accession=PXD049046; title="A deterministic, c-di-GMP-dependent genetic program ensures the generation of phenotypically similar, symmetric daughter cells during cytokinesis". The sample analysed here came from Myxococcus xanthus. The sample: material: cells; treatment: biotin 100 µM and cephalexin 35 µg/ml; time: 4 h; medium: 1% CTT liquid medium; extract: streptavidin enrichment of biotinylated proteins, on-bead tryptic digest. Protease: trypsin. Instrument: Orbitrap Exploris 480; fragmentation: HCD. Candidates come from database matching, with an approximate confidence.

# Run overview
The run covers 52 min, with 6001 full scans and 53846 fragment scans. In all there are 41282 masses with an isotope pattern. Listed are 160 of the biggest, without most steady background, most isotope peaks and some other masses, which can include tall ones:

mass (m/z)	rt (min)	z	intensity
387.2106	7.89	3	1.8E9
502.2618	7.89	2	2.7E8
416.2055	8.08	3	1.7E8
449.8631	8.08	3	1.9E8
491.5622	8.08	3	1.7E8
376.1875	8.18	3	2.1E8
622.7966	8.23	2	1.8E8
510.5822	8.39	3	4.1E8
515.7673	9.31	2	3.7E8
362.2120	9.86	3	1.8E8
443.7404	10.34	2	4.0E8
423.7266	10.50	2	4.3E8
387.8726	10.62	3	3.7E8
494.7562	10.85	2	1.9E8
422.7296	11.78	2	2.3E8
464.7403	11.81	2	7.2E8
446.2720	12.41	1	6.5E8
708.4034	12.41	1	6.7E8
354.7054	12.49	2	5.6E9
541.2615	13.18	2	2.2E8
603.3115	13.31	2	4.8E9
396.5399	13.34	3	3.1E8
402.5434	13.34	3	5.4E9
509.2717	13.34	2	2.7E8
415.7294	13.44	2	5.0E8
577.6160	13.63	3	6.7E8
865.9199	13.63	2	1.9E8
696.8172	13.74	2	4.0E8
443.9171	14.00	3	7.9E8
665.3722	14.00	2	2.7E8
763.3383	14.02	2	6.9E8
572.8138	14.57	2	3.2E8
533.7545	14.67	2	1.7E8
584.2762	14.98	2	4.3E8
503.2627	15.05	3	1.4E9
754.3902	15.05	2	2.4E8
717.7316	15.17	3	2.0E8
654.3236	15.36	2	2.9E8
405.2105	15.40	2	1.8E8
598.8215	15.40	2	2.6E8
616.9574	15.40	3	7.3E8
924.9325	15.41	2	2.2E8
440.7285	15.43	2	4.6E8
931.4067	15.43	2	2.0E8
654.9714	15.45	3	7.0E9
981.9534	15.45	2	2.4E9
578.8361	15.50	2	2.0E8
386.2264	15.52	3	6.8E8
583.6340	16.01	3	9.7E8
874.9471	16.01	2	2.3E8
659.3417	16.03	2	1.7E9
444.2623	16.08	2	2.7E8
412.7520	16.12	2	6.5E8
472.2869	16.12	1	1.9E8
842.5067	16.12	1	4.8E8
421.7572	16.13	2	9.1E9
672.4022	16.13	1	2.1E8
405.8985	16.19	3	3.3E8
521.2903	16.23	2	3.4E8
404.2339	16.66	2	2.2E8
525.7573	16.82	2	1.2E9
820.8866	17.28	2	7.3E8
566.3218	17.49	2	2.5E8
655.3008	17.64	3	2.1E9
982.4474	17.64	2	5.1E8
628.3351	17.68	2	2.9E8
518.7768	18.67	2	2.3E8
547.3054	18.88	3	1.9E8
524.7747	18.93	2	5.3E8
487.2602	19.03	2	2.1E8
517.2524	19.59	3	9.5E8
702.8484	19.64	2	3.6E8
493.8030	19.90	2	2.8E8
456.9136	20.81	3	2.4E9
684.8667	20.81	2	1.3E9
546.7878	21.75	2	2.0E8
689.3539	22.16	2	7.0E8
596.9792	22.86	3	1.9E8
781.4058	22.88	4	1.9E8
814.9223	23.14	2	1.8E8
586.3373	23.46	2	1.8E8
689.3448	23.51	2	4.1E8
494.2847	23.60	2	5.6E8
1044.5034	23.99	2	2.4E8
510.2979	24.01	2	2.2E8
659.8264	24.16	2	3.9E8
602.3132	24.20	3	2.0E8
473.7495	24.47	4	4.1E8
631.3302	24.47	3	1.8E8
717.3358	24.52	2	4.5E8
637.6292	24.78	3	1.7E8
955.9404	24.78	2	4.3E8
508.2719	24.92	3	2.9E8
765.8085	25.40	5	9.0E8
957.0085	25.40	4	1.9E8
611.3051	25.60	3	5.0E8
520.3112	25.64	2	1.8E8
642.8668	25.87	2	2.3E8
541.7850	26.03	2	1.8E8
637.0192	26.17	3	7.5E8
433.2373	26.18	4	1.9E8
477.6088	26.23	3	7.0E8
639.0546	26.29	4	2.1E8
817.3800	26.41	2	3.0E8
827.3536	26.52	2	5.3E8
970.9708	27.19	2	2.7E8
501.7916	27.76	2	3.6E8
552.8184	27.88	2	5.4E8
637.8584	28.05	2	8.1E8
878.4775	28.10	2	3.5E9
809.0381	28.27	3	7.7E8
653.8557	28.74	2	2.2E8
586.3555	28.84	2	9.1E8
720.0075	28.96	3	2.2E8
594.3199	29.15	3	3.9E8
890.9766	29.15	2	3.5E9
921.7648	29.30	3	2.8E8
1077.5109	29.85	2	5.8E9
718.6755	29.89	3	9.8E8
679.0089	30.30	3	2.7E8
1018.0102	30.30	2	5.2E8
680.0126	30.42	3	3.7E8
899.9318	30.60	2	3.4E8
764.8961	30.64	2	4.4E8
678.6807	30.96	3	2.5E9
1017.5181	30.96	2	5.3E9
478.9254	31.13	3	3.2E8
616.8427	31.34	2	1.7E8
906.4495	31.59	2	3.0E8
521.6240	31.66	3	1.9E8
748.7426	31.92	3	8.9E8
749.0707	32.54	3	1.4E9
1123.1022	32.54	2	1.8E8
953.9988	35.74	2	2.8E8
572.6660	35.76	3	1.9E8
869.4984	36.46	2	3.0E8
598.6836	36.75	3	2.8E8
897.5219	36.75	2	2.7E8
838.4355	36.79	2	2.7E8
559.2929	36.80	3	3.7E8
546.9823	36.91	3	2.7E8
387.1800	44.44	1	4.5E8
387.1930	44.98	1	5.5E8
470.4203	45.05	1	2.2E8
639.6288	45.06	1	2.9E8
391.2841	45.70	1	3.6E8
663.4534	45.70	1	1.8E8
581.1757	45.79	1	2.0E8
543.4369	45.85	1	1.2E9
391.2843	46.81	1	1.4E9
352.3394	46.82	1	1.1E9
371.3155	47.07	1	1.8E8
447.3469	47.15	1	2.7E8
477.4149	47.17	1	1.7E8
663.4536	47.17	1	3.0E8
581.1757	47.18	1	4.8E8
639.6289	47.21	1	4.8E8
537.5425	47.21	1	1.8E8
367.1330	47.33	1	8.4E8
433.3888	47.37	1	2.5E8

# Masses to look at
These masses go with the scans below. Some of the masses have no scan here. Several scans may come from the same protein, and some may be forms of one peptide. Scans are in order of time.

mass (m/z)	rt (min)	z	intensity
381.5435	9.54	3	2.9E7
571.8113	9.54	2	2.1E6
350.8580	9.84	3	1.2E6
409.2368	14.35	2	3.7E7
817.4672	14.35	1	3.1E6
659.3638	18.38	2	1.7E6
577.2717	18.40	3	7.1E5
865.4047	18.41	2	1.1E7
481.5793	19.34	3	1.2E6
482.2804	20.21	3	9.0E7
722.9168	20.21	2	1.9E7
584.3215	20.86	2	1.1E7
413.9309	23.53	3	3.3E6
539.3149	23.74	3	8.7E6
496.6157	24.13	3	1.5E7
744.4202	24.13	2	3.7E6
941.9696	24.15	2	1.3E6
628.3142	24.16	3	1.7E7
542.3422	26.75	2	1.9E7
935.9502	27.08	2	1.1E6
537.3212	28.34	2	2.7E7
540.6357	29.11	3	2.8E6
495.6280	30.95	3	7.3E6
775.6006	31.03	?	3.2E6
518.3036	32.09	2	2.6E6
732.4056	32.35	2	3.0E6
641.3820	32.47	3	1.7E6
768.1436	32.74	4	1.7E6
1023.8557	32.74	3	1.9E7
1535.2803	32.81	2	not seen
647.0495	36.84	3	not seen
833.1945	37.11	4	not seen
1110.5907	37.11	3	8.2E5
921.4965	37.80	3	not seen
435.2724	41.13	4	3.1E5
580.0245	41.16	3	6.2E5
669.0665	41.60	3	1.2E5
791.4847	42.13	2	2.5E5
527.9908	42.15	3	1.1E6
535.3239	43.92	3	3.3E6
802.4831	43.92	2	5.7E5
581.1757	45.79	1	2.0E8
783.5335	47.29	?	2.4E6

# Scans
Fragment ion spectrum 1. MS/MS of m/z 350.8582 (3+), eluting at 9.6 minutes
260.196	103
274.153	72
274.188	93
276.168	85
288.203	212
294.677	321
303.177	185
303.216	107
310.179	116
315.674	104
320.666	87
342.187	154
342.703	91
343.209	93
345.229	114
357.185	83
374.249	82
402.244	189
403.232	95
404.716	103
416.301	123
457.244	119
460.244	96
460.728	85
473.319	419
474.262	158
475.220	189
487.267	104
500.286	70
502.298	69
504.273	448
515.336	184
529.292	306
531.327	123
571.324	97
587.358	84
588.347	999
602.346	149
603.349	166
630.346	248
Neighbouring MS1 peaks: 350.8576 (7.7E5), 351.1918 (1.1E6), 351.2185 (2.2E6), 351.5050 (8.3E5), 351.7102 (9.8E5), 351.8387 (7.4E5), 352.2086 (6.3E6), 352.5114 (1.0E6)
Assignment: none found

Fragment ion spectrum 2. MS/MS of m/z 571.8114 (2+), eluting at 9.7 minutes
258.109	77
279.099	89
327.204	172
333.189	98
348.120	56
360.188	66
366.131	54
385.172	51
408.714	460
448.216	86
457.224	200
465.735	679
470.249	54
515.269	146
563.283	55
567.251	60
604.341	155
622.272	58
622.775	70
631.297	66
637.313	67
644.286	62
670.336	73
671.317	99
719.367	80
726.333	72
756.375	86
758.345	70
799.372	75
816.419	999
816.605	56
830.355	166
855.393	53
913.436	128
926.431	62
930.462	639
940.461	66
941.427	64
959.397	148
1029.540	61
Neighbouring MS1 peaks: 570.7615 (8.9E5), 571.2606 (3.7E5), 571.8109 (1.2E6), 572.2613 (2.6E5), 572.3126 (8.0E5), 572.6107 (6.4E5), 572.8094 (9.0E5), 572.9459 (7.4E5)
Assignment: IVNPDSDKVR (confidence 99%)
Matched peaks: 327.204 is b3; 360.188 is y6²⁺; 408.714 is y7²⁺; 457.224 is y8-NH3²⁺; 465.735 is y8²⁺; 515.269 is y9²⁺; 604.341 is y5; 719.367 is y6; 816.419 is y7; 913.436 is y8-NH3; 930.462 is y8; 1029.540 is y9

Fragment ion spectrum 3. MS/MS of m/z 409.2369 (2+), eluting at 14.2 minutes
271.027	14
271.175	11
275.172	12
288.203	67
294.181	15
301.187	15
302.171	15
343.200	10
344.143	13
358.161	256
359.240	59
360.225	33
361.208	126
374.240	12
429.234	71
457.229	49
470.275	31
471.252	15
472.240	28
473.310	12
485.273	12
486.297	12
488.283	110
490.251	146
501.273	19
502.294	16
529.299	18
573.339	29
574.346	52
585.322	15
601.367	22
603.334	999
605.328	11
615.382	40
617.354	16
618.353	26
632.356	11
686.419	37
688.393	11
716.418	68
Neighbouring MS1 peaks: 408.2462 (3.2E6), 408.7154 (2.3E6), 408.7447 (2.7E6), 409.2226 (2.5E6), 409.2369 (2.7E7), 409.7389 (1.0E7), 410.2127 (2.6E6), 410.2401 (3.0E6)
Assignment: TIIEDVK (confidence 95%)
Matched peaks: 302.171 is y5²⁺; 343.200 is y3-H2O; 344.143 is int(EDV); 358.161 is int(IED); 361.208 is y3; 457.229 is int(IEDV); 472.240 is y4-H2O; 490.251 is y4; 585.322 is y5-H2O; 603.334 is y5; 716.418 is y6

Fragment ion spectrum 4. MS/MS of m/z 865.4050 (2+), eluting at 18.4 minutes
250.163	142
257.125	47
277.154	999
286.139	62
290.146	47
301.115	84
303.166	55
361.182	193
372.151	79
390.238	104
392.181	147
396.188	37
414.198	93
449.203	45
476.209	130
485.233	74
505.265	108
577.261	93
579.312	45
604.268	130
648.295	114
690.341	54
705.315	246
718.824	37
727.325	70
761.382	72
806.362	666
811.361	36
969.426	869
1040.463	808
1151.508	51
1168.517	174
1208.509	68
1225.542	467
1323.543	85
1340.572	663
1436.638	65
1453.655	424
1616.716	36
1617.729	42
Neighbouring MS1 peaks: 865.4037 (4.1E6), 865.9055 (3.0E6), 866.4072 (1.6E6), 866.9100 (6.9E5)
Assignment: IYLDGQAYTTQDADR (confidence 99%)
Matched peaks: 257.125 is int(GQA); 277.154 is b2; 286.139 is int(LDG); 290.146 is y2; 301.115 is int(DGQ); 361.182 is y3; 372.151 is int(DGQA); 390.238 is b3; 392.181 is int(YLD); 414.198 is int(LDGQ); 449.203 is int(YLDG); 476.209 is y4; 505.265 is b4; 604.268 is y5; 690.341 is b6; 705.315 is y6; 718.824 is y13-NH3²⁺; 727.325 is y13²⁺; 761.382 is b7; 806.362 is y7; 969.426 is y8; 1040.463 is y9; 1168.517 is y10; 1208.509 is y11-NH3; 1225.542 is y11; 1323.543 is y12-NH3; 1340.572 is y12; 1436.638 is y13-NH3; 1453.655 is y13; 1616.716 is y14; 1617.729 is y14 13C

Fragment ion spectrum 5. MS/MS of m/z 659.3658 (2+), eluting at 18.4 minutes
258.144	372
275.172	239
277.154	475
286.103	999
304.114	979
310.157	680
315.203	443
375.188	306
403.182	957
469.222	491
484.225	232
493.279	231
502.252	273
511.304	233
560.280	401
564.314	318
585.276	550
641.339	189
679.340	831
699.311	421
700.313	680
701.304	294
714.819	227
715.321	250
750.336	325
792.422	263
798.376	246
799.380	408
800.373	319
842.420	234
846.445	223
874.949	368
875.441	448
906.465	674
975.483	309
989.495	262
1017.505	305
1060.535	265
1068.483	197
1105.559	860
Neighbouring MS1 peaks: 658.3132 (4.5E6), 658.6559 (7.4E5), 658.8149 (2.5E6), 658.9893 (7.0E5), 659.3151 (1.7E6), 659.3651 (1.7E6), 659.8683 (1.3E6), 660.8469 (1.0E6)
Assignment: LVAQNLN(+0.98)AAFQK (confidence 90%)
Matched peaks: 258.144 is y2-NH3; 275.172 is y2; 493.279 is y4; 564.314 is y5; 679.340 is y6; 792.422 is y7; 906.465 is y8; 1017.505 is y9-NH3; 1105.559 is y10

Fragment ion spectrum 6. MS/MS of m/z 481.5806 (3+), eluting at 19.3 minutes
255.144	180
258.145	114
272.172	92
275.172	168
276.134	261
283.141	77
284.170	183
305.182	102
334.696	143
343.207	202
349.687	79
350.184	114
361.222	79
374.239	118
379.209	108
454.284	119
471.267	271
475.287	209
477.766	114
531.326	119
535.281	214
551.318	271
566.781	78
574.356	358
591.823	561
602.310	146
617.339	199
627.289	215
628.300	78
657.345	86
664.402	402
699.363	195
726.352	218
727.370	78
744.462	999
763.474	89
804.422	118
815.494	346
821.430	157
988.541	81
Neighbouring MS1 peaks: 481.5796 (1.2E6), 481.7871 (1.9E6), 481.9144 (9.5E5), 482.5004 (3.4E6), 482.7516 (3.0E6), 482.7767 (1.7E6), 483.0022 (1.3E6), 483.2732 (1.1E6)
Assignment: EMLDRVPMQAPR (confidence 99%)
Matched peaks: 255.144 is y2-NH3; 272.172 is y2; 343.207 is y3; 350.184 is y6²⁺; 471.267 is y4; 477.766 is y8²⁺; 535.281 is y9²⁺; 591.823 is y10²⁺; 602.310 is y5; 627.289 is b5-H2O; 657.345 is y11²⁺; 699.363 is y6; 726.352 is b6-H2O
Further peaks fit a co-eluting peptide: FAGLVTVQK (2+, m/z 481.79): 275.172 is y2; 276.134 is b3; 374.239 is y3; 475.287 is y4; 574.356 is y5; 744.462 is y7; 815.494 is y8

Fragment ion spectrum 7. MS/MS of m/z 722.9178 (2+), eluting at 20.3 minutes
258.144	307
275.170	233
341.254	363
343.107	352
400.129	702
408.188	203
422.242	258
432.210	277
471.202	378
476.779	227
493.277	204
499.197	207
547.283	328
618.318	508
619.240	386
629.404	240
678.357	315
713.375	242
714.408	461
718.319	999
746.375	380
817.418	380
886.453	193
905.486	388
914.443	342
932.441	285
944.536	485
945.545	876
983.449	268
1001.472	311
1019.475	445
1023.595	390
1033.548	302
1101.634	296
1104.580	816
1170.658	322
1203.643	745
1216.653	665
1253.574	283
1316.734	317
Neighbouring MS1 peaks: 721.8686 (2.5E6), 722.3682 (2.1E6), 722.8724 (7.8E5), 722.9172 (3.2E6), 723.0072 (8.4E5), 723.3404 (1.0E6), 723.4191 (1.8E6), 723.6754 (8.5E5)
Relative to scan 5, the neutral mass is about 127.10 Da heavier. Shared peaks include that scan's y2 and y4. Shifted by that mass: that scan's y8 to 1033.548 (y9 here).
Assignment: KLVAQNLNAAFQK (confidence 99%)
Matched peaks: 258.144 is y2-NH3; 275.170 is y2; 341.254 is b3; 422.242 is y3; 476.779 is b9²⁺; 493.277 is y4; 547.283 is y5-NH3; 678.357 is y6; 714.408 is parent-NH3²⁺; 905.486 is y8; 1023.595 is b10; 1033.548 is y9; 1104.580 is y10; 1170.658 is b11; 1203.643 is y11; 1316.734 is y12
Further peaks fit a co-eluting peptide: MRDTDVPVSFSDAQATEAAR (3+, m/z 723.01): 618.318 is y6; 718.319 is b6; 746.375 is y7; 817.418 is y8; 914.443 is b8; 932.441 is y9; 1001.472 is b9; 1019.475 is y10; 1253.574 is y12

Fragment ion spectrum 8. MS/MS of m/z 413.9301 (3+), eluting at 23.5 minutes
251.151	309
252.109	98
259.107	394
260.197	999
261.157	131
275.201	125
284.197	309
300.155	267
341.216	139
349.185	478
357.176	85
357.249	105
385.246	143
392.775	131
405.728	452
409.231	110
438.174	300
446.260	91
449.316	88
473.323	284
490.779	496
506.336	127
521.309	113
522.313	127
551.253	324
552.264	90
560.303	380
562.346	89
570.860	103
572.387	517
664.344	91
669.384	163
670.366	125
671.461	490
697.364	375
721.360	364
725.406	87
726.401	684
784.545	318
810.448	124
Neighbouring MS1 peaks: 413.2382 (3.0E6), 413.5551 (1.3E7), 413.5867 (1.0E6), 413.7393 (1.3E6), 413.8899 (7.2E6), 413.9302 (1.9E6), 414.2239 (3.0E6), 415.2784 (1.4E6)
Assignment: VENLLVVGIKR (confidence 99%)
Matched peaks: 341.216 is int(NLL); 357.176 is int(ENL); 392.775 is y7²⁺; 449.316 is y8²⁺; 473.323 is y4; 506.336 is y9²⁺; 562.346 is y10-NH3²⁺; 570.860 is y10²⁺; 572.387 is y5; 671.461 is y6; 784.545 is y7

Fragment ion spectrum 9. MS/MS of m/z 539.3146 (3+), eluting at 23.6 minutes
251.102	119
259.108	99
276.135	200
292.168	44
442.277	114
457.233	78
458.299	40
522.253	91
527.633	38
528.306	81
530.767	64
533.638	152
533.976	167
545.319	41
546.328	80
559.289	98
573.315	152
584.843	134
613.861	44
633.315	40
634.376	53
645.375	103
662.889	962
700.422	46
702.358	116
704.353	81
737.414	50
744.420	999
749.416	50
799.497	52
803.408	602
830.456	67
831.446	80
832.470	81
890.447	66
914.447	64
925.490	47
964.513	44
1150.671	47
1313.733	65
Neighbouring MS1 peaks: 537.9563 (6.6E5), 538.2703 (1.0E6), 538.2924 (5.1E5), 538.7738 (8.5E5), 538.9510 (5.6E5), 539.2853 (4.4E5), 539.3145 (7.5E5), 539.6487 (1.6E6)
Assignment: KYGVILNLRPTADR (confidence 90%)
Matched peaks: 292.168 is b2; 442.277 is b8-H2O²⁺; 528.306 is y9²⁺; 533.638 is parent-NH3³⁺; 533.976 is parent-NH3³⁺ 13C; 559.289 is y5; 584.843 is y10²⁺; 634.376 is y11²⁺; 662.889 is y12²⁺; 744.420 is y13²⁺; 925.490 is y8-NH3; 1150.671 is y10-H2O

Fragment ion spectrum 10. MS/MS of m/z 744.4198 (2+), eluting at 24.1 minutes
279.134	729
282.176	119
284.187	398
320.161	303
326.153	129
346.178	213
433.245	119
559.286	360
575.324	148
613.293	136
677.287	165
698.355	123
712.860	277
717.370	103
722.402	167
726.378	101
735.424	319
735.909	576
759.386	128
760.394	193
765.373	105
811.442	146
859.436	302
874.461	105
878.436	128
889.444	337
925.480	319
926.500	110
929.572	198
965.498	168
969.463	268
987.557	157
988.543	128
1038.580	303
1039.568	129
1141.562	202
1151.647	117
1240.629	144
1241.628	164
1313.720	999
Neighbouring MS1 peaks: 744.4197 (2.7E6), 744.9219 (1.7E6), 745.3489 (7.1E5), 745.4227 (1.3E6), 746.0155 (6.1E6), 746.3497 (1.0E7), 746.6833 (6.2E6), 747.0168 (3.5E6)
Assignment: YGVILNLRPTADR (confidence 90%)
Matched peaks: 320.161 is b3; 433.245 is b4; 559.286 is y5; 698.355 is y6-NH3; 735.424 is parent-H2O²⁺; 735.909 is parent-NH3²⁺; 811.442 is y7-NH3; 925.480 is y8-NH3; 1038.580 is y9-NH3; 1151.647 is y10-NH3; 1313.720 is b12

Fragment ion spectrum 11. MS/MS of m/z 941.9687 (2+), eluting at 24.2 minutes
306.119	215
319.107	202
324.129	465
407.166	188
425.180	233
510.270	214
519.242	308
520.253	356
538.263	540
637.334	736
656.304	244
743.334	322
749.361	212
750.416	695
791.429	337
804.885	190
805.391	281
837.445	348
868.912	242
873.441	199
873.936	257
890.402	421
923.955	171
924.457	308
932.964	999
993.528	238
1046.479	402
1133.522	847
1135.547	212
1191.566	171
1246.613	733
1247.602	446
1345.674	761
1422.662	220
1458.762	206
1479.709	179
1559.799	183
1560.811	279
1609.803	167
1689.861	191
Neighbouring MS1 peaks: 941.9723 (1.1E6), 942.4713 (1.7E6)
Assignment: HGETIVLSGVFSHDEQK (confidence 99%)
Matched peaks: 306.119 is b3-H2O; 324.129 is b3; 407.166 is b4-H2O; 425.180 is b4; 510.270 is a5; 519.242 is y4; 520.253 is b5-H2O; 538.263 is b5; 637.334 is b6; 656.304 is y5; 743.334 is y6; 750.416 is b7; 804.885 is b15²⁺; 805.391 is b15²⁺ 13C; 837.445 is b8; 868.912 is b16²⁺; 873.441 is y16²⁺; 873.936 is y16²⁺ 13C; 890.402 is y7; 932.964 is parent-H2O²⁺; 993.528 is b10; 1046.479 is y9; 1133.522 is y10; 1246.613 is y11; 1345.674 is y12; 1458.762 is y13; 1479.709 is b14; 1559.799 is y14; 1560.811 is y14 13C

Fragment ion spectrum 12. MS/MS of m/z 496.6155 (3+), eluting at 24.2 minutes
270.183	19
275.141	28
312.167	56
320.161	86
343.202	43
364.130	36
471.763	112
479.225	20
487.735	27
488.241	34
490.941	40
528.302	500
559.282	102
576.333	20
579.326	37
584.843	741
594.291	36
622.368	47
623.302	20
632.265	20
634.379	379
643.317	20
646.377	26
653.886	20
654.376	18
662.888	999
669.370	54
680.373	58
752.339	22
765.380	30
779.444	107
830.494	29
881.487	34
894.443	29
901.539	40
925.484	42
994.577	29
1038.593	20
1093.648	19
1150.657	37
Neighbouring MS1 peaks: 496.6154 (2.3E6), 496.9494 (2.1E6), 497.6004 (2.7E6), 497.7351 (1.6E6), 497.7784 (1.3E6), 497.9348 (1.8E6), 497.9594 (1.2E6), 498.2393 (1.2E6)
Compared with scan 9, this peptide measures about 128.10 Da lighter. Recurring here: that scan's y5, y9²⁺, y10²⁺, y11²⁺ and y12²⁺.
Assignment: YGVILNLRPTADR (confidence 99%)
Matched peaks: 270.183 is int(GVI); 320.161 is b3; 471.763 is y8²⁺; 490.941 is parent-NH3³⁺; 528.302 is y9²⁺; 559.282 is y5; 576.333 is y10-NH3²⁺; 584.843 is y10²⁺; 634.379 is y11²⁺; 653.886 is y12-H2O²⁺; 654.376 is y12-NH3²⁺; 662.888 is y12²⁺; 925.484 is y8-NH3

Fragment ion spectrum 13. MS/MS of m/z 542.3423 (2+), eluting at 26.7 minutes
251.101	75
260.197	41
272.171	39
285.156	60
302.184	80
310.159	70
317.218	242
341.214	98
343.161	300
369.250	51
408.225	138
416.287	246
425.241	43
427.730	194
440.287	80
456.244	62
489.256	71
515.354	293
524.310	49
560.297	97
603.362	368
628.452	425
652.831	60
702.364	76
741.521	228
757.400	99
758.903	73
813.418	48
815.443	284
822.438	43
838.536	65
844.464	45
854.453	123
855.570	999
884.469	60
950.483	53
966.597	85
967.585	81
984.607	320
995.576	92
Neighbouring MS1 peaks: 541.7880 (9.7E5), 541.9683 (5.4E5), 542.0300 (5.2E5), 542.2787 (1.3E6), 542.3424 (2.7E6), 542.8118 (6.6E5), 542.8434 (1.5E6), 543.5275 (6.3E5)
Compared with scan 8, the neutral mass is about 156.10 Da lighter. Moved by the same mass: scan 8's y4 to 317.218 (y3 here), y5 to 416.287 (y4 here), y6 to 515.354 (y5 here).
Assignment: VENLLVVGIK (confidence 99%)
Matched peaks: 260.197 is y2; 317.218 is y3; 343.161 is b3; 369.250 is int(LVVG); 416.287 is y4; 440.287 is int(NLLV); 456.244 is b4; 515.354 is y5; 741.521 is y7; 838.536 is y8-NH3; 855.570 is y8; 966.597 is y9-H2O; 967.585 is y9-NH3; 984.607 is y9

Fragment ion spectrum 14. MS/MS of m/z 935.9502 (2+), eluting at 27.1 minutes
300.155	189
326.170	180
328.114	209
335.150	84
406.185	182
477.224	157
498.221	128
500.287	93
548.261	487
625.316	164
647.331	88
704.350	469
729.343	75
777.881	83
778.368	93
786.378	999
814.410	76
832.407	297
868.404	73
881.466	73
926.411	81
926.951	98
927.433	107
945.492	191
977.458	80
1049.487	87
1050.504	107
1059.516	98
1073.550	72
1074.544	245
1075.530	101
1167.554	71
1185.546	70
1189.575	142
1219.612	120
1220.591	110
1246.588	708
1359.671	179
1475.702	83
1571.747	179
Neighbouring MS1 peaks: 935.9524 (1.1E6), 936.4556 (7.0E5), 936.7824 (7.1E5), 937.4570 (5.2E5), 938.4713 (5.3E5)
Assignment: ALDPDLGDELQGVAAAC(+57.02)R (confidence 99%)
Matched peaks: 300.155 is b3; 326.170 is int(LDP); 328.114 is int(DPD); 335.150 is y2; 406.185 is y3; 477.224 is y4; 498.221 is int(PDLGD); 548.261 is y5; 625.316 is b6; 647.331 is y6; 704.350 is y7; 729.343 is y14-NH3²⁺; 786.378 is y15²⁺; 832.407 is y8; 926.411 is b9; 926.951 is parent-H2O²⁺; 927.433 is parent-NH3²⁺; 945.492 is y9; 1074.544 is y10; 1167.554 is b11; 1189.575 is y11; 1246.588 is y12; 1359.671 is y13; 1571.747 is y15

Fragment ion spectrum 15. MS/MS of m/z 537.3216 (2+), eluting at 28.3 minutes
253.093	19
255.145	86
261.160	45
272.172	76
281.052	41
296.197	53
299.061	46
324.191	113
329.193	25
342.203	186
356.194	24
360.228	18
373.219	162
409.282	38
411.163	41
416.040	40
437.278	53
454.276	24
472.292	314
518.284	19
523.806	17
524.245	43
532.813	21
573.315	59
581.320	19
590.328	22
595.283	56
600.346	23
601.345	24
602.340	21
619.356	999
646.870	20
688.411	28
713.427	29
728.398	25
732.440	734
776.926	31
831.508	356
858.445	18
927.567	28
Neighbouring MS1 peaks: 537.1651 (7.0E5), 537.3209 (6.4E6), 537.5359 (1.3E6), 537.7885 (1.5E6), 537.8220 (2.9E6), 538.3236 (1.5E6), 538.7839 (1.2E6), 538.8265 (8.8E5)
Assignment: ELVIFVTPR (confidence 99%)
Matched peaks: 255.145 is y2-NH3; 261.160 is int(IF); 272.172 is y2; 324.191 is b3-H2O; 342.203 is b3; 356.194 is y3-NH3; 360.228 is int(VIF); 373.219 is y3; 437.278 is b4-H2O; 454.276 is y4-H2O; 472.292 is y4; 601.345 is y5-H2O; 619.356 is y5; 732.440 is y6; 831.508 is y7; 927.567 is y8-NH3
Further peaks fit a co-eluting peptide: SHADLAPYIDHTLLKPEAR (4+, m/z 537.54): 411.163 is b4; 524.245 is b5; 595.283 is b6; 600.346 is y5; 713.427 is y6

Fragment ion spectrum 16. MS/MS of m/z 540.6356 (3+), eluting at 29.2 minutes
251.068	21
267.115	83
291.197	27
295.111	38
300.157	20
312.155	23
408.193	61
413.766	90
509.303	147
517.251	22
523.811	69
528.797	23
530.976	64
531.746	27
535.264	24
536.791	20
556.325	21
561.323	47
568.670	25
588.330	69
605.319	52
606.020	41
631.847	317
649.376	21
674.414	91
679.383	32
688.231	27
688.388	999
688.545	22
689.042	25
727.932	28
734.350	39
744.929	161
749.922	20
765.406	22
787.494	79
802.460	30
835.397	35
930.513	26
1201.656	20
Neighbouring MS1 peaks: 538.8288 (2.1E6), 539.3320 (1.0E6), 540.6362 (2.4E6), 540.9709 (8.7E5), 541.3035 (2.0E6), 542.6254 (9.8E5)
Assignment: MILSEVQFVEIRR (confidence 90%)
Matched peaks: 523.811 is y8²⁺; 556.325 is y4-NH3; 588.330 is y9²⁺; 631.847 is y10²⁺; 679.383 is y11-H2O²⁺; 688.388 is y11²⁺; 744.929 is y12²⁺; 802.460 is y6-NH3; 930.513 is y7-NH3

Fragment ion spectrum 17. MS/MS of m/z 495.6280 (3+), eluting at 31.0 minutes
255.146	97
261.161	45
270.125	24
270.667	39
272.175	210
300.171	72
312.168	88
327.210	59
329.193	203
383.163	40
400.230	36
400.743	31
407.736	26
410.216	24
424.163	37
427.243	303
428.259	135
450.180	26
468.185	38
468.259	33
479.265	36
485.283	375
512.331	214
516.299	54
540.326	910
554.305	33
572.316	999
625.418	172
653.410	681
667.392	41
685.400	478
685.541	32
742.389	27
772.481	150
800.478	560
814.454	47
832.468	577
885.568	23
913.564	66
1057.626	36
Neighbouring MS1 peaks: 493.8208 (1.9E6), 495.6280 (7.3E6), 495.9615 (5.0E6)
Assignment: RVGNLLFLSGVGPR (confidence 99%)
Matched peaks: 255.146 is y2-NH3; 261.161 is int(LF); 270.667 is b5²⁺; 272.175 is y2; 312.168 is y3-NH3; 327.210 is b6²⁺; 329.193 is y3; 400.743 is b7²⁺; 407.736 is y8-H2O²⁺; 410.216 is b4-NH3; 427.243 is b4; 428.259 is y4; 468.259 is y5-NH3; 485.283 is y5; 512.331 is a5; 540.326 is b5; 554.305 is y6-H2O; 572.316 is y6; 625.418 is a6; 653.410 is b6; 667.392 is y7-H2O; 685.400 is y7; 772.481 is a7; 800.478 is b7; 814.454 is y8-H2O; 832.468 is y8; 885.568 is a8; 913.564 is b8; 1057.626 is b10

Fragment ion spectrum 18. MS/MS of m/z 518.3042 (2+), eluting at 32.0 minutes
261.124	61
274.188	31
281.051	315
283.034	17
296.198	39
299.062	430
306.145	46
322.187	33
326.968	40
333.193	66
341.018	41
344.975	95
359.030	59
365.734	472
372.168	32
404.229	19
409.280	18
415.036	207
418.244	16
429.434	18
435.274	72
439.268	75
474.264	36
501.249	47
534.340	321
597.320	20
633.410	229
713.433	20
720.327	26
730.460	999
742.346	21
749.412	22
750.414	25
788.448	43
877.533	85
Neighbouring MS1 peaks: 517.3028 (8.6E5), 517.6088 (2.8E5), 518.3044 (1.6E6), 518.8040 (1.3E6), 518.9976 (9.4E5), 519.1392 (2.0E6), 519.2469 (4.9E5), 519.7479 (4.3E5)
Assignment: SAFPVVLFR (confidence 99%)
Matched peaks: 296.198 is int(PVV); 306.145 is b3; 322.187 is y2; 365.734 is y6²⁺; 409.280 is int(PVVL); 418.244 is y3-NH3; 435.274 is y3; 439.268 is y7²⁺; 534.340 is y4; 633.410 is y5; 713.433 is y6-NH3; 730.460 is y6; 877.533 is y7

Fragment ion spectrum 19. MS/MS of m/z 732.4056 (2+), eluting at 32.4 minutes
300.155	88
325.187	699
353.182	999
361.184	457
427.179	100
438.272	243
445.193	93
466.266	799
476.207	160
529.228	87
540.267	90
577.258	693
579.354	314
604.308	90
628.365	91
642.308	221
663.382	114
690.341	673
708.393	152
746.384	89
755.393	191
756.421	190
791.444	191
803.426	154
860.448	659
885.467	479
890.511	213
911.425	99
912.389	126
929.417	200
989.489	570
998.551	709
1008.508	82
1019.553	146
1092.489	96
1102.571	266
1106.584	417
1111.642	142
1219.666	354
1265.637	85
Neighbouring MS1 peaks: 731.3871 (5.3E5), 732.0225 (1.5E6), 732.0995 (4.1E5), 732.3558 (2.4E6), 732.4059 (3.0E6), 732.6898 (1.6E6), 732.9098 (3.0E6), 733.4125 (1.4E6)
Assignment: MILSEVQFVEIR (confidence 90%)
Matched peaks: 663.382 is y5; 791.444 is y6; 890.511 is y7; 1019.553 is y8; 1106.584 is y9; 1219.666 is y10
Further peaks fit a co-eluting peptide: EVSEIENQYLEGLITDGER (3+, m/z 732.02): 361.184 is y3; 445.193 is b4; 476.207 is y4; 577.258 is y5; 690.341 is y6; 803.426 is y7; 860.448 is y8; 929.417 is b8; 989.489 is y9; 1092.489 is b9; 1102.571 is y10; 1265.637 is y11

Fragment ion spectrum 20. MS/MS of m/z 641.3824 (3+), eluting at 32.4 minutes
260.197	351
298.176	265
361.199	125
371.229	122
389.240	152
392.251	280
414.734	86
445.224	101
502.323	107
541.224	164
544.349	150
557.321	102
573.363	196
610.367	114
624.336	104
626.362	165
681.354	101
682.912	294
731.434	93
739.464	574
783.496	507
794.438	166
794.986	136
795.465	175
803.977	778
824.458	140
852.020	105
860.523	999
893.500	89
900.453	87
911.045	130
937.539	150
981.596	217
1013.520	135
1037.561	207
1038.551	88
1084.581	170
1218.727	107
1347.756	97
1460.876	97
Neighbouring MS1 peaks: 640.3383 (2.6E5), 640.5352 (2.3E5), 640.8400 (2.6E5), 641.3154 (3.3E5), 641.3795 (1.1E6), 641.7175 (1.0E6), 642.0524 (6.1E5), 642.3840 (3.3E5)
Assignment: TTLEINRLPTPIAIELK (confidence 99%)
Matched peaks: 260.197 is y2; 298.176 is b3-H2O; 371.229 is y3-H2O; 389.240 is y3; 392.251 is y7²⁺; 414.734 is b7²⁺; 445.224 is b4; 502.323 is y4; 573.363 is y5; 682.912 is y12²⁺; 739.464 is y13²⁺; 783.496 is y7; 795.465 is y14-NH3²⁺; 803.977 is y14²⁺; 860.523 is y15²⁺; 911.045 is y16²⁺; 981.596 is y9; 1460.876 is y13-NH3

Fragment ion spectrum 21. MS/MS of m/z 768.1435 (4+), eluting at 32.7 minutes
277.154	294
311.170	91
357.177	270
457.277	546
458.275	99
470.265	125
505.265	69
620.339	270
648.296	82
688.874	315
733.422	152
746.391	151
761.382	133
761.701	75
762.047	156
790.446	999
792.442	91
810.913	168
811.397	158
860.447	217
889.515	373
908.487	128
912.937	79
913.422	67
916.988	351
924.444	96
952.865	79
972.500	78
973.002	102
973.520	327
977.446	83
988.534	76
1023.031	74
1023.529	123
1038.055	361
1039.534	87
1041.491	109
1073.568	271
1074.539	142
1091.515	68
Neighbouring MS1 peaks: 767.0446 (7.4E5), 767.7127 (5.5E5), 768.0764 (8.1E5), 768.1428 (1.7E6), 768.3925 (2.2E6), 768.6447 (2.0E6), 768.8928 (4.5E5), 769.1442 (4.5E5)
Relative to scan 4, the neutral mass is about 1339.75 Da heavier. Recurring here: that scan's b2, b4 and b7.
Assignment: IYLDGQAYTTQDADRIEQVVGLYPNVK (confidence 99%)
Matched peaks: 277.154 is b2; 311.170 is int(PNV); 357.177 is int(EQV); 457.277 is y4; 505.265 is b4; 620.339 is y5; 733.422 is y6; 761.382 is b7; 790.446 is y7; 889.515 is y8; 908.487 is y16²⁺; 912.937 is b16²⁺; 924.444 is b8; 972.500 is y17²⁺; 973.002 is y17²⁺ 13C; 1023.031 is y18²⁺; 1023.529 is y18²⁺ 13C; 1041.491 is b18²⁺; 1073.568 is y19²⁺

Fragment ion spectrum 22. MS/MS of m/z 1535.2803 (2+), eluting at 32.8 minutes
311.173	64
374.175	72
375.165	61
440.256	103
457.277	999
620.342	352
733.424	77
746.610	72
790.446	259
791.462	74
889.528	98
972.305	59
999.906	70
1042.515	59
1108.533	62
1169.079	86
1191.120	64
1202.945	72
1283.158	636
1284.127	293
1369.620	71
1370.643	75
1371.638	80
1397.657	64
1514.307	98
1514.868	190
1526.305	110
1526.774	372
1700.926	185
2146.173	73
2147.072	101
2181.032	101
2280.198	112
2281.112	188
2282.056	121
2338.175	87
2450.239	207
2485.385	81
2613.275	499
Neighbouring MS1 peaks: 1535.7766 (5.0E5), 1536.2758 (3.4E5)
The same neutral mass as scan 21, in a different charge state and at about the same time. Recurring here: scan 21's y4, y5, y6, y7 and y8.
Assignment: IYLDGQAYTTQDADRIEQVVGLYPNVK (confidence 90%)
Matched peaks: 311.173 is int(PNV); 375.165 is int(YPN); 440.256 is y4-NH3; 457.277 is y4; 620.342 is y5; 733.424 is y6; 790.446 is y7; 889.528 is y8; 1108.533 is b10-H2O; 1169.079 is b21²⁺; 1283.158 is y23²⁺; 1369.620 is b12; 1514.868 is y13; 1526.305 is parent-H2O²⁺; 1526.774 is parent-NH3²⁺; 1700.926 is y15; 2181.032 is b19; 2450.239 is b22; 2613.275 is b23

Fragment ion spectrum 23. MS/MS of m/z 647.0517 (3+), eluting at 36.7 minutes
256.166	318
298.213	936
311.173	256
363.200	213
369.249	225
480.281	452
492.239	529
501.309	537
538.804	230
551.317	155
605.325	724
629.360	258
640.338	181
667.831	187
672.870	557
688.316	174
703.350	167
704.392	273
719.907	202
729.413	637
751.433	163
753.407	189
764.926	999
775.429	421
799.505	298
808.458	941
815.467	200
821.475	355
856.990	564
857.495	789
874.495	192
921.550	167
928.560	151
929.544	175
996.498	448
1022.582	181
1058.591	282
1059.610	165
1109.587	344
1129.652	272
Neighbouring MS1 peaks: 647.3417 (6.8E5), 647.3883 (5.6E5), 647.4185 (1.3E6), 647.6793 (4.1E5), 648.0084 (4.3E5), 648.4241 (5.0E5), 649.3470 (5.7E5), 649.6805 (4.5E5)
Assignment: LLAIALSQAMQGLKPVASK (confidence 99%)
Matched peaks: 256.166 is int(AIA); 298.213 is b3; 369.249 is int(LAIA); 501.309 is y5; 629.360 is y12²⁺; 672.870 is y13²⁺; 729.413 is y14²⁺; 764.926 is y15²⁺; 799.505 is y8; 821.475 is y16²⁺; 856.990 is y17²⁺; 857.495 is y17²⁺ 13C; 1058.591 is y10; 1129.652 is y11

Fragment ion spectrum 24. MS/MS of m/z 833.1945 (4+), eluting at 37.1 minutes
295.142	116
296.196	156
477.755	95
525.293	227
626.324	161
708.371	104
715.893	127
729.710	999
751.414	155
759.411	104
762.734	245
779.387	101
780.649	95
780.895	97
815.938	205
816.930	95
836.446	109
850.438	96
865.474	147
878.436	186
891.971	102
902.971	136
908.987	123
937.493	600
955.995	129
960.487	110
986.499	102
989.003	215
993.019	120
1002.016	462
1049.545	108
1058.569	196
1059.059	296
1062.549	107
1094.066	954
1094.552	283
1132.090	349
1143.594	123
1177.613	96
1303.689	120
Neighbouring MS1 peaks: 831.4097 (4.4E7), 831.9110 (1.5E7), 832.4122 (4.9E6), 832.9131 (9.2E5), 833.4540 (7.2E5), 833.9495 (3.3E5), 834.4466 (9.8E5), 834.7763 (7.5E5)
Assignment: NVQANVVGATIFLEGSVESQQDLQKAELITK (confidence 90%)
Matched peaks: 626.324 is b6; 708.371 is b7-NH3; 751.414 is y13²⁺; 815.938 is y14²⁺; 865.474 is y15²⁺; 908.987 is y16²⁺; 937.493 is y17²⁺; 993.019 is y18-H2O²⁺; 1002.016 is y18²⁺; 1049.545 is y19-H2O²⁺; 1058.569 is y19²⁺; 1132.090 is y20²⁺

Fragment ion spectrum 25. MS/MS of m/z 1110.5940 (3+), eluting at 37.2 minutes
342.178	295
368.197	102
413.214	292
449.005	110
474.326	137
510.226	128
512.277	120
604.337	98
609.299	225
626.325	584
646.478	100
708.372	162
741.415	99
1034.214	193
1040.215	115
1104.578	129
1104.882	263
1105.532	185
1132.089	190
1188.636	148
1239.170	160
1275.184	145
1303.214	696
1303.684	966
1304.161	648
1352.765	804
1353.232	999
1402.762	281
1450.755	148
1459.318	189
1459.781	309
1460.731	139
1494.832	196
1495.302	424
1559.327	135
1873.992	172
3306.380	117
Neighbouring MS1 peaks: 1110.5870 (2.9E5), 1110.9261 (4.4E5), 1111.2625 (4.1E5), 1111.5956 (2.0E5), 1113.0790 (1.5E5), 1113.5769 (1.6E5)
Assignment: NVQANVVGATIFLEGSVESQQDLQKAELITK (confidence 90%)
Matched peaks: 342.178 is b3; 413.214 is b4; 474.326 is y4; 510.226 is b5-NH3; 609.299 is b6-NH3; 626.325 is b6; 708.372 is b7-NH3; 1104.578 is parent-H2O³⁺; 1132.089 is y20²⁺; 1188.636 is y21²⁺; 1239.170 is y22²⁺; 1303.214 is y24²⁺; 1450.755 is y27-NH3²⁺; 1873.992 is y17

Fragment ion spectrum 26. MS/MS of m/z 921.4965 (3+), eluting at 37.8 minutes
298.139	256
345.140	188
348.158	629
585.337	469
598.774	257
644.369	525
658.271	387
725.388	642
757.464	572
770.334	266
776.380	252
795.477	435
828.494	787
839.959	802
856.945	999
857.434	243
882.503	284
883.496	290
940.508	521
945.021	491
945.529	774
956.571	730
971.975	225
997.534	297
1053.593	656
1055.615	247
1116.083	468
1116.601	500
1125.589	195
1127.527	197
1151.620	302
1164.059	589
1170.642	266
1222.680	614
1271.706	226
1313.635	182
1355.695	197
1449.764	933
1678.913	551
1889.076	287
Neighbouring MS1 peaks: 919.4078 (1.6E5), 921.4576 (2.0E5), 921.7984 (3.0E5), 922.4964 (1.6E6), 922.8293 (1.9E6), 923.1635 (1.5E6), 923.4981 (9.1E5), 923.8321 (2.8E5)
Assignment: AEFLAGGEVPIPLITNNQFTVEFKK (confidence 60%)
Matched peaks: 348.158 is b3; 839.959 is y14²⁺; 945.021 is y16²⁺; 945.529 is y16²⁺ 13C; 1151.620 is y21²⁺; 1355.695 is y11; 1678.913 is y14; 1889.076 is y16
Further peaks fit a co-eluting peptide: LITDLQAQGIPAEGSTDVQALVDLAAR (3+, m/z 922.49): 644.369 is y6; 828.494 is y8; 940.508 is b9; 1053.593 is b10; 1055.615 is y10; 1170.642 is y11

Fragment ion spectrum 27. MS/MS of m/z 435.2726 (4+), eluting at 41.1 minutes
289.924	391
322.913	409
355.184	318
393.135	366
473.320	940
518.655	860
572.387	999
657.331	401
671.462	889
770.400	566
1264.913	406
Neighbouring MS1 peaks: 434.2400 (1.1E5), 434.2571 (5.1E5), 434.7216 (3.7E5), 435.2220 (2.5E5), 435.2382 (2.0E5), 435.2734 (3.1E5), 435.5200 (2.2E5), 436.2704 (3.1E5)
Relative to scan 8, the neutral mass is about 498.29 Da heavier. The peaks in common include scan 8's y4, y5 and y6.
Assignment: AIGEKVENLLVVGIKR (confidence 90%)
Matched peaks: 473.320 is y4; 518.655 is y14³⁺; 572.387 is y5; 671.462 is y6

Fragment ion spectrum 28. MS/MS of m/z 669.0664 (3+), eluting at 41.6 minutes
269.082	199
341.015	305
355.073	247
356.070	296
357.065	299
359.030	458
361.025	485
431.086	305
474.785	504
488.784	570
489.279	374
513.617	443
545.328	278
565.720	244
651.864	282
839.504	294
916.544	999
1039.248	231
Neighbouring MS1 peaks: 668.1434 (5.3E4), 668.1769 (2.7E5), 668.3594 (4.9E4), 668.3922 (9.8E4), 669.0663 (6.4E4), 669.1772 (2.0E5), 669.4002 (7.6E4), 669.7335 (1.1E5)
Assignment: SVSKLPGLGHIPIIGELFK (confidence 60%)
Matched peaks: 488.784 is b10²⁺; 545.328 is b11²⁺; 839.504 is b9; 916.544 is y8

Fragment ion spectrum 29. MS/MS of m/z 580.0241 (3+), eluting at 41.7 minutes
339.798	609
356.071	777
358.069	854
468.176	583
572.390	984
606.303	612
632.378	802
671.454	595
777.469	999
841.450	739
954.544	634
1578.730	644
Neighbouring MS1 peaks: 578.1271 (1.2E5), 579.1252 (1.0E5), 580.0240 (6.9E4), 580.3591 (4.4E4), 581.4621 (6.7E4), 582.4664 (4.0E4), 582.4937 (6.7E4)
Assignment: AIGEKVENLLVVGIKR (confidence 90%)
Matched peaks: 572.390 is y5; 671.454 is y6; 777.469 is y14²⁺; 841.450 is b8; 954.544 is b9

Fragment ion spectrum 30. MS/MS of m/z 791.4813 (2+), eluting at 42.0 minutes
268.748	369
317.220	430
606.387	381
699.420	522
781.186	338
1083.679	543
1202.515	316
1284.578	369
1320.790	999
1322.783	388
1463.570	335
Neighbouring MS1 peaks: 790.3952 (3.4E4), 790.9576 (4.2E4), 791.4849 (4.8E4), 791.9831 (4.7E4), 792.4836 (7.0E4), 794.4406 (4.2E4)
Assignment: AIGEKVENLLVVGIK (confidence 90%)
Matched peaks: 317.220 is y3; 606.387 is y11²⁺; 699.420 is y13²⁺; 1083.679 is y10; 1322.783 is b13

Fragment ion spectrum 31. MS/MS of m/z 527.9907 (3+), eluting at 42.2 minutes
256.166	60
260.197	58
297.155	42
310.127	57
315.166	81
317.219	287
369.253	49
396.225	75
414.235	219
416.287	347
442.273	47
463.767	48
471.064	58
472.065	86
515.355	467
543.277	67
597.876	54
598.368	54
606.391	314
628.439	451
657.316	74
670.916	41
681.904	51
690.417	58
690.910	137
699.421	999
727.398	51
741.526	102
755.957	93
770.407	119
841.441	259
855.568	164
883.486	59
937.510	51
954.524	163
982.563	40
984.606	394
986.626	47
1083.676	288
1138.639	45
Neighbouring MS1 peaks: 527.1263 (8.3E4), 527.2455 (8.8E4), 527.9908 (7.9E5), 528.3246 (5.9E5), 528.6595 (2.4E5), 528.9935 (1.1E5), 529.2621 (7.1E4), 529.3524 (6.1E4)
The same neutral mass as scan 30, at another charge and at about the same time. The peaks in common include scan 30's y3, y10, y11²⁺ and y13²⁺.
Assignment: AIGEKVENLLVVGIK (confidence 99%)
Matched peaks: 256.166 is int(VVG); 260.197 is y2; 297.155 is int(GEK-H2O); 315.166 is int(GEK); 317.219 is y3; 414.235 is int(GEKV); 416.287 is y4; 515.355 is y5; 597.876 is y11-NH3²⁺; 606.391 is y11²⁺; 628.439 is y6; 670.916 is y12²⁺; 690.417 is y13-H2O²⁺; 690.910 is y13-NH3²⁺; 699.421 is y13²⁺; 727.398 is b7; 741.526 is y7; 755.957 is y14²⁺; 841.441 is b8; 855.568 is y8; 954.524 is b9; 984.606 is y9; 1083.676 is y10

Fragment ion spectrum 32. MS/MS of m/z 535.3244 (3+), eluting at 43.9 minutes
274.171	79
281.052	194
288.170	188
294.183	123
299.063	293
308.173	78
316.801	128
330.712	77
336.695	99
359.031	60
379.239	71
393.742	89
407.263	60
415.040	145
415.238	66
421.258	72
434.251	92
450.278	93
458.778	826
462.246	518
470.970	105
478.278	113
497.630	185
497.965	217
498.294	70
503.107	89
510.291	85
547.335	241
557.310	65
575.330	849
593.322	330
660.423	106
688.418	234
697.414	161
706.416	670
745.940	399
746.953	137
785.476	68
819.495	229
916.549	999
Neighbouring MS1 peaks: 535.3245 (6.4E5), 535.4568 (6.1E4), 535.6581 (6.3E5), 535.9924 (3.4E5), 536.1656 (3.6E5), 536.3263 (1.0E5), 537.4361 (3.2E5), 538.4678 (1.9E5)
Assignment: LPGLGHIPIIGELFK (confidence 99%)
Matched peaks: 288.170 is b6²⁺; 294.183 is y2; 308.173 is int(LGH); 407.263 is y3; 421.258 is int(LGHI); 458.778 is y8²⁺; 462.246 is int(PGLGH); 497.630 is y14³⁺; 497.965 is y14³⁺ 13C; 510.291 is int(PIIGE); 547.335 is a6; 557.310 is b6-H2O; 575.330 is b6; 593.322 is y5; 660.423 is a7; 688.418 is b7; 697.414 is y13²⁺; 706.416 is y6; 745.940 is y14²⁺; 785.476 is b8; 819.495 is y7; 916.549 is y8

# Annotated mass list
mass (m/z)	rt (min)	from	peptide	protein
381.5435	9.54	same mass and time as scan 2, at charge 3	IVNPDSDKVR	BON domain-containing protein (A0A4Y6C910)
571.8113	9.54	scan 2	IVNPDSDKVR	BON domain-containing protein (A0A4Y6C910)
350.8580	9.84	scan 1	unlabelled	-
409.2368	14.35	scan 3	TIIEDVK	BON domain-containing protein (A0A4Y6C910)
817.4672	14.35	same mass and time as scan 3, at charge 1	TIIEDVK	BON domain-containing protein (A0A4Y6C910)
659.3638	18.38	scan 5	LVAQNLN(+0.98)AAFQK	BON domain-containing protein (A0A4Y6C910)
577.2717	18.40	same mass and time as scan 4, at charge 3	IYLDGQAYTTQDADR	BON domain-containing protein (A0A4Y6C910)
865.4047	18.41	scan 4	IYLDGQAYTTQDADR	BON domain-containing protein (A0A4Y6C910)
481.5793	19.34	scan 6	EMLDRVPMQAPR	Polyketide synthase type I (Q1D6R4)
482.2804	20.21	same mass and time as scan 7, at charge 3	KLVAQNLNAAFQK	BON domain-containing protein (A0A4Y6C910)
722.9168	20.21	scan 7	KLVAQNLNAAFQK	BON domain-containing protein (A0A4Y6C910)
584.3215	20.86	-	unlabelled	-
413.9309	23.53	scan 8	VENLLVVGIKR	BON domain-containing protein (A0A4Y6C910)
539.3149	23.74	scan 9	KYGVILNLRPTADR	BON domain-containing protein (A0A4Y6C910)
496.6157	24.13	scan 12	YGVILNLRPTADR	BON domain-containing protein (A0A4Y6C910)
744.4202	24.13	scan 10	YGVILNLRPTADR	BON domain-containing protein (A0A4Y6C910)
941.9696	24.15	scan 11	HGETIVLSGVFSHDEQK	BON domain-containing protein (A0A4Y6C910)
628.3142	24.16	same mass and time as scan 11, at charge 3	HGETIVLSGVFSHDEQK	BON domain-containing protein (A0A4Y6C910)
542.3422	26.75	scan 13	VENLLVVGIK	BON domain-containing protein (A0A4Y6C910)
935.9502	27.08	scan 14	ALDPDLGDELQGVAAAC(+57.02)R	Polyketide synthase type I (Q1D6R4)
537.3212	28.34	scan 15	ELVIFVTPR	BON domain-containing protein (A0A4Y6C910)
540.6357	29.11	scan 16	MILSEVQFVEIRR	BON domain-containing protein (A0A4Y6C910)
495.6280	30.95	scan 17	RVGNLLFLSGVGPR	2-aminomuconate deaminase (A0AAE6FWS6)
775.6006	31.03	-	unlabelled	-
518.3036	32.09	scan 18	SAFPVVLFR	Peptidase, S1C (Protease Do) subfamily (Q1D419)
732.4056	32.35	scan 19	MILSEVQFVEIR	BON domain-containing protein (A0A4Y6C910)
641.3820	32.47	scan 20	TTLEINRLPTPIAIELK	2-aminomuconate deaminase (A0AAE6FWS6)
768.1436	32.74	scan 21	IYLDGQAYTTQDADRIEQVVGLYPNVK	BON domain-containing protein (A0A4Y6C910)
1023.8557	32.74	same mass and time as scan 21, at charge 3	IYLDGQAYTTQDADRIEQVVGLYPNVK	BON domain-containing protein (A0A4Y6C910)
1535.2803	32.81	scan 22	IYLDGQAYTTQDADRIEQVVGLYPNVK	BON domain-containing protein (A0A4Y6C910)
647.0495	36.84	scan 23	LLAIALSQAMQGLKPVASK	Polyketide synthase type I (Q1D6R4)
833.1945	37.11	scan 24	NVQANVVGATIFLEGSVESQQDLQKAELITK	BON domain-containing protein (A0A4Y6C910)
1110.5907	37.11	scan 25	NVQANVVGATIFLEGSVESQQDLQKAELITK	BON domain-containing protein (A0A4Y6C910)
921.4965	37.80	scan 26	AEFLAGGEVPIPLITNNQFTVEFKK (uncertain)	BON domain-containing protein (A0A4Y6C910), if the peptide is right
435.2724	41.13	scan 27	AIGEKVENLLVVGIKR	BON domain-containing protein (A0A4Y6C910)
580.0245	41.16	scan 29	AIGEKVENLLVVGIKR	BON domain-containing protein (A0A4Y6C910)
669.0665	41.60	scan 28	SVSKLPGLGHIPIIGELFK (uncertain)	BON domain-containing protein (A0A4Y6C910), if the peptide is right
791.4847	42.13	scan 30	AIGEKVENLLVVGIK	BON domain-containing protein (A0A4Y6C910)
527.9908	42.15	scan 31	AIGEKVENLLVVGIK	BON domain-containing protein (A0A4Y6C910)
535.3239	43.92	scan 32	LPGLGHIPIIGELFK	BON domain-containing protein (A0A4Y6C910)
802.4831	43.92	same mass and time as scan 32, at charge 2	LPGLGHIPIIGELFK	BON domain-containing protein (A0A4Y6C910)
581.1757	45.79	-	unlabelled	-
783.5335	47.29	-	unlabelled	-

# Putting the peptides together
- Scans 2, 3, 4, 5, 7, 8, 9, 10, 11, 12, 13, 15, 16, 19, 21, 22, 24, 25, 27, 29, 30, 31 and 32: 18 peptides of BON domain-containing protein (HNV28_29330, A0A4Y6C910). These scans cover residues 126-152, 163-175, 180-239, 338-351, 396-412, 417-431 and 441-466 of its 482 residues. Scans 26 and 28 may belong here too.
- Scans 6, 14 and 23: 3 peptides of Polyketide synthase type I (MXAN_3462, Q1D6R4). These scans cover residues 231-248, 424-435 and 628-646 of its 2216 residues.
- Scans 17 and 20: 2 peptides of 2-aminomuconate deaminase (BHS09_04735, A0AAE6FWS6). These scans cover residues 25-38 and 119-135 of its 143 residues.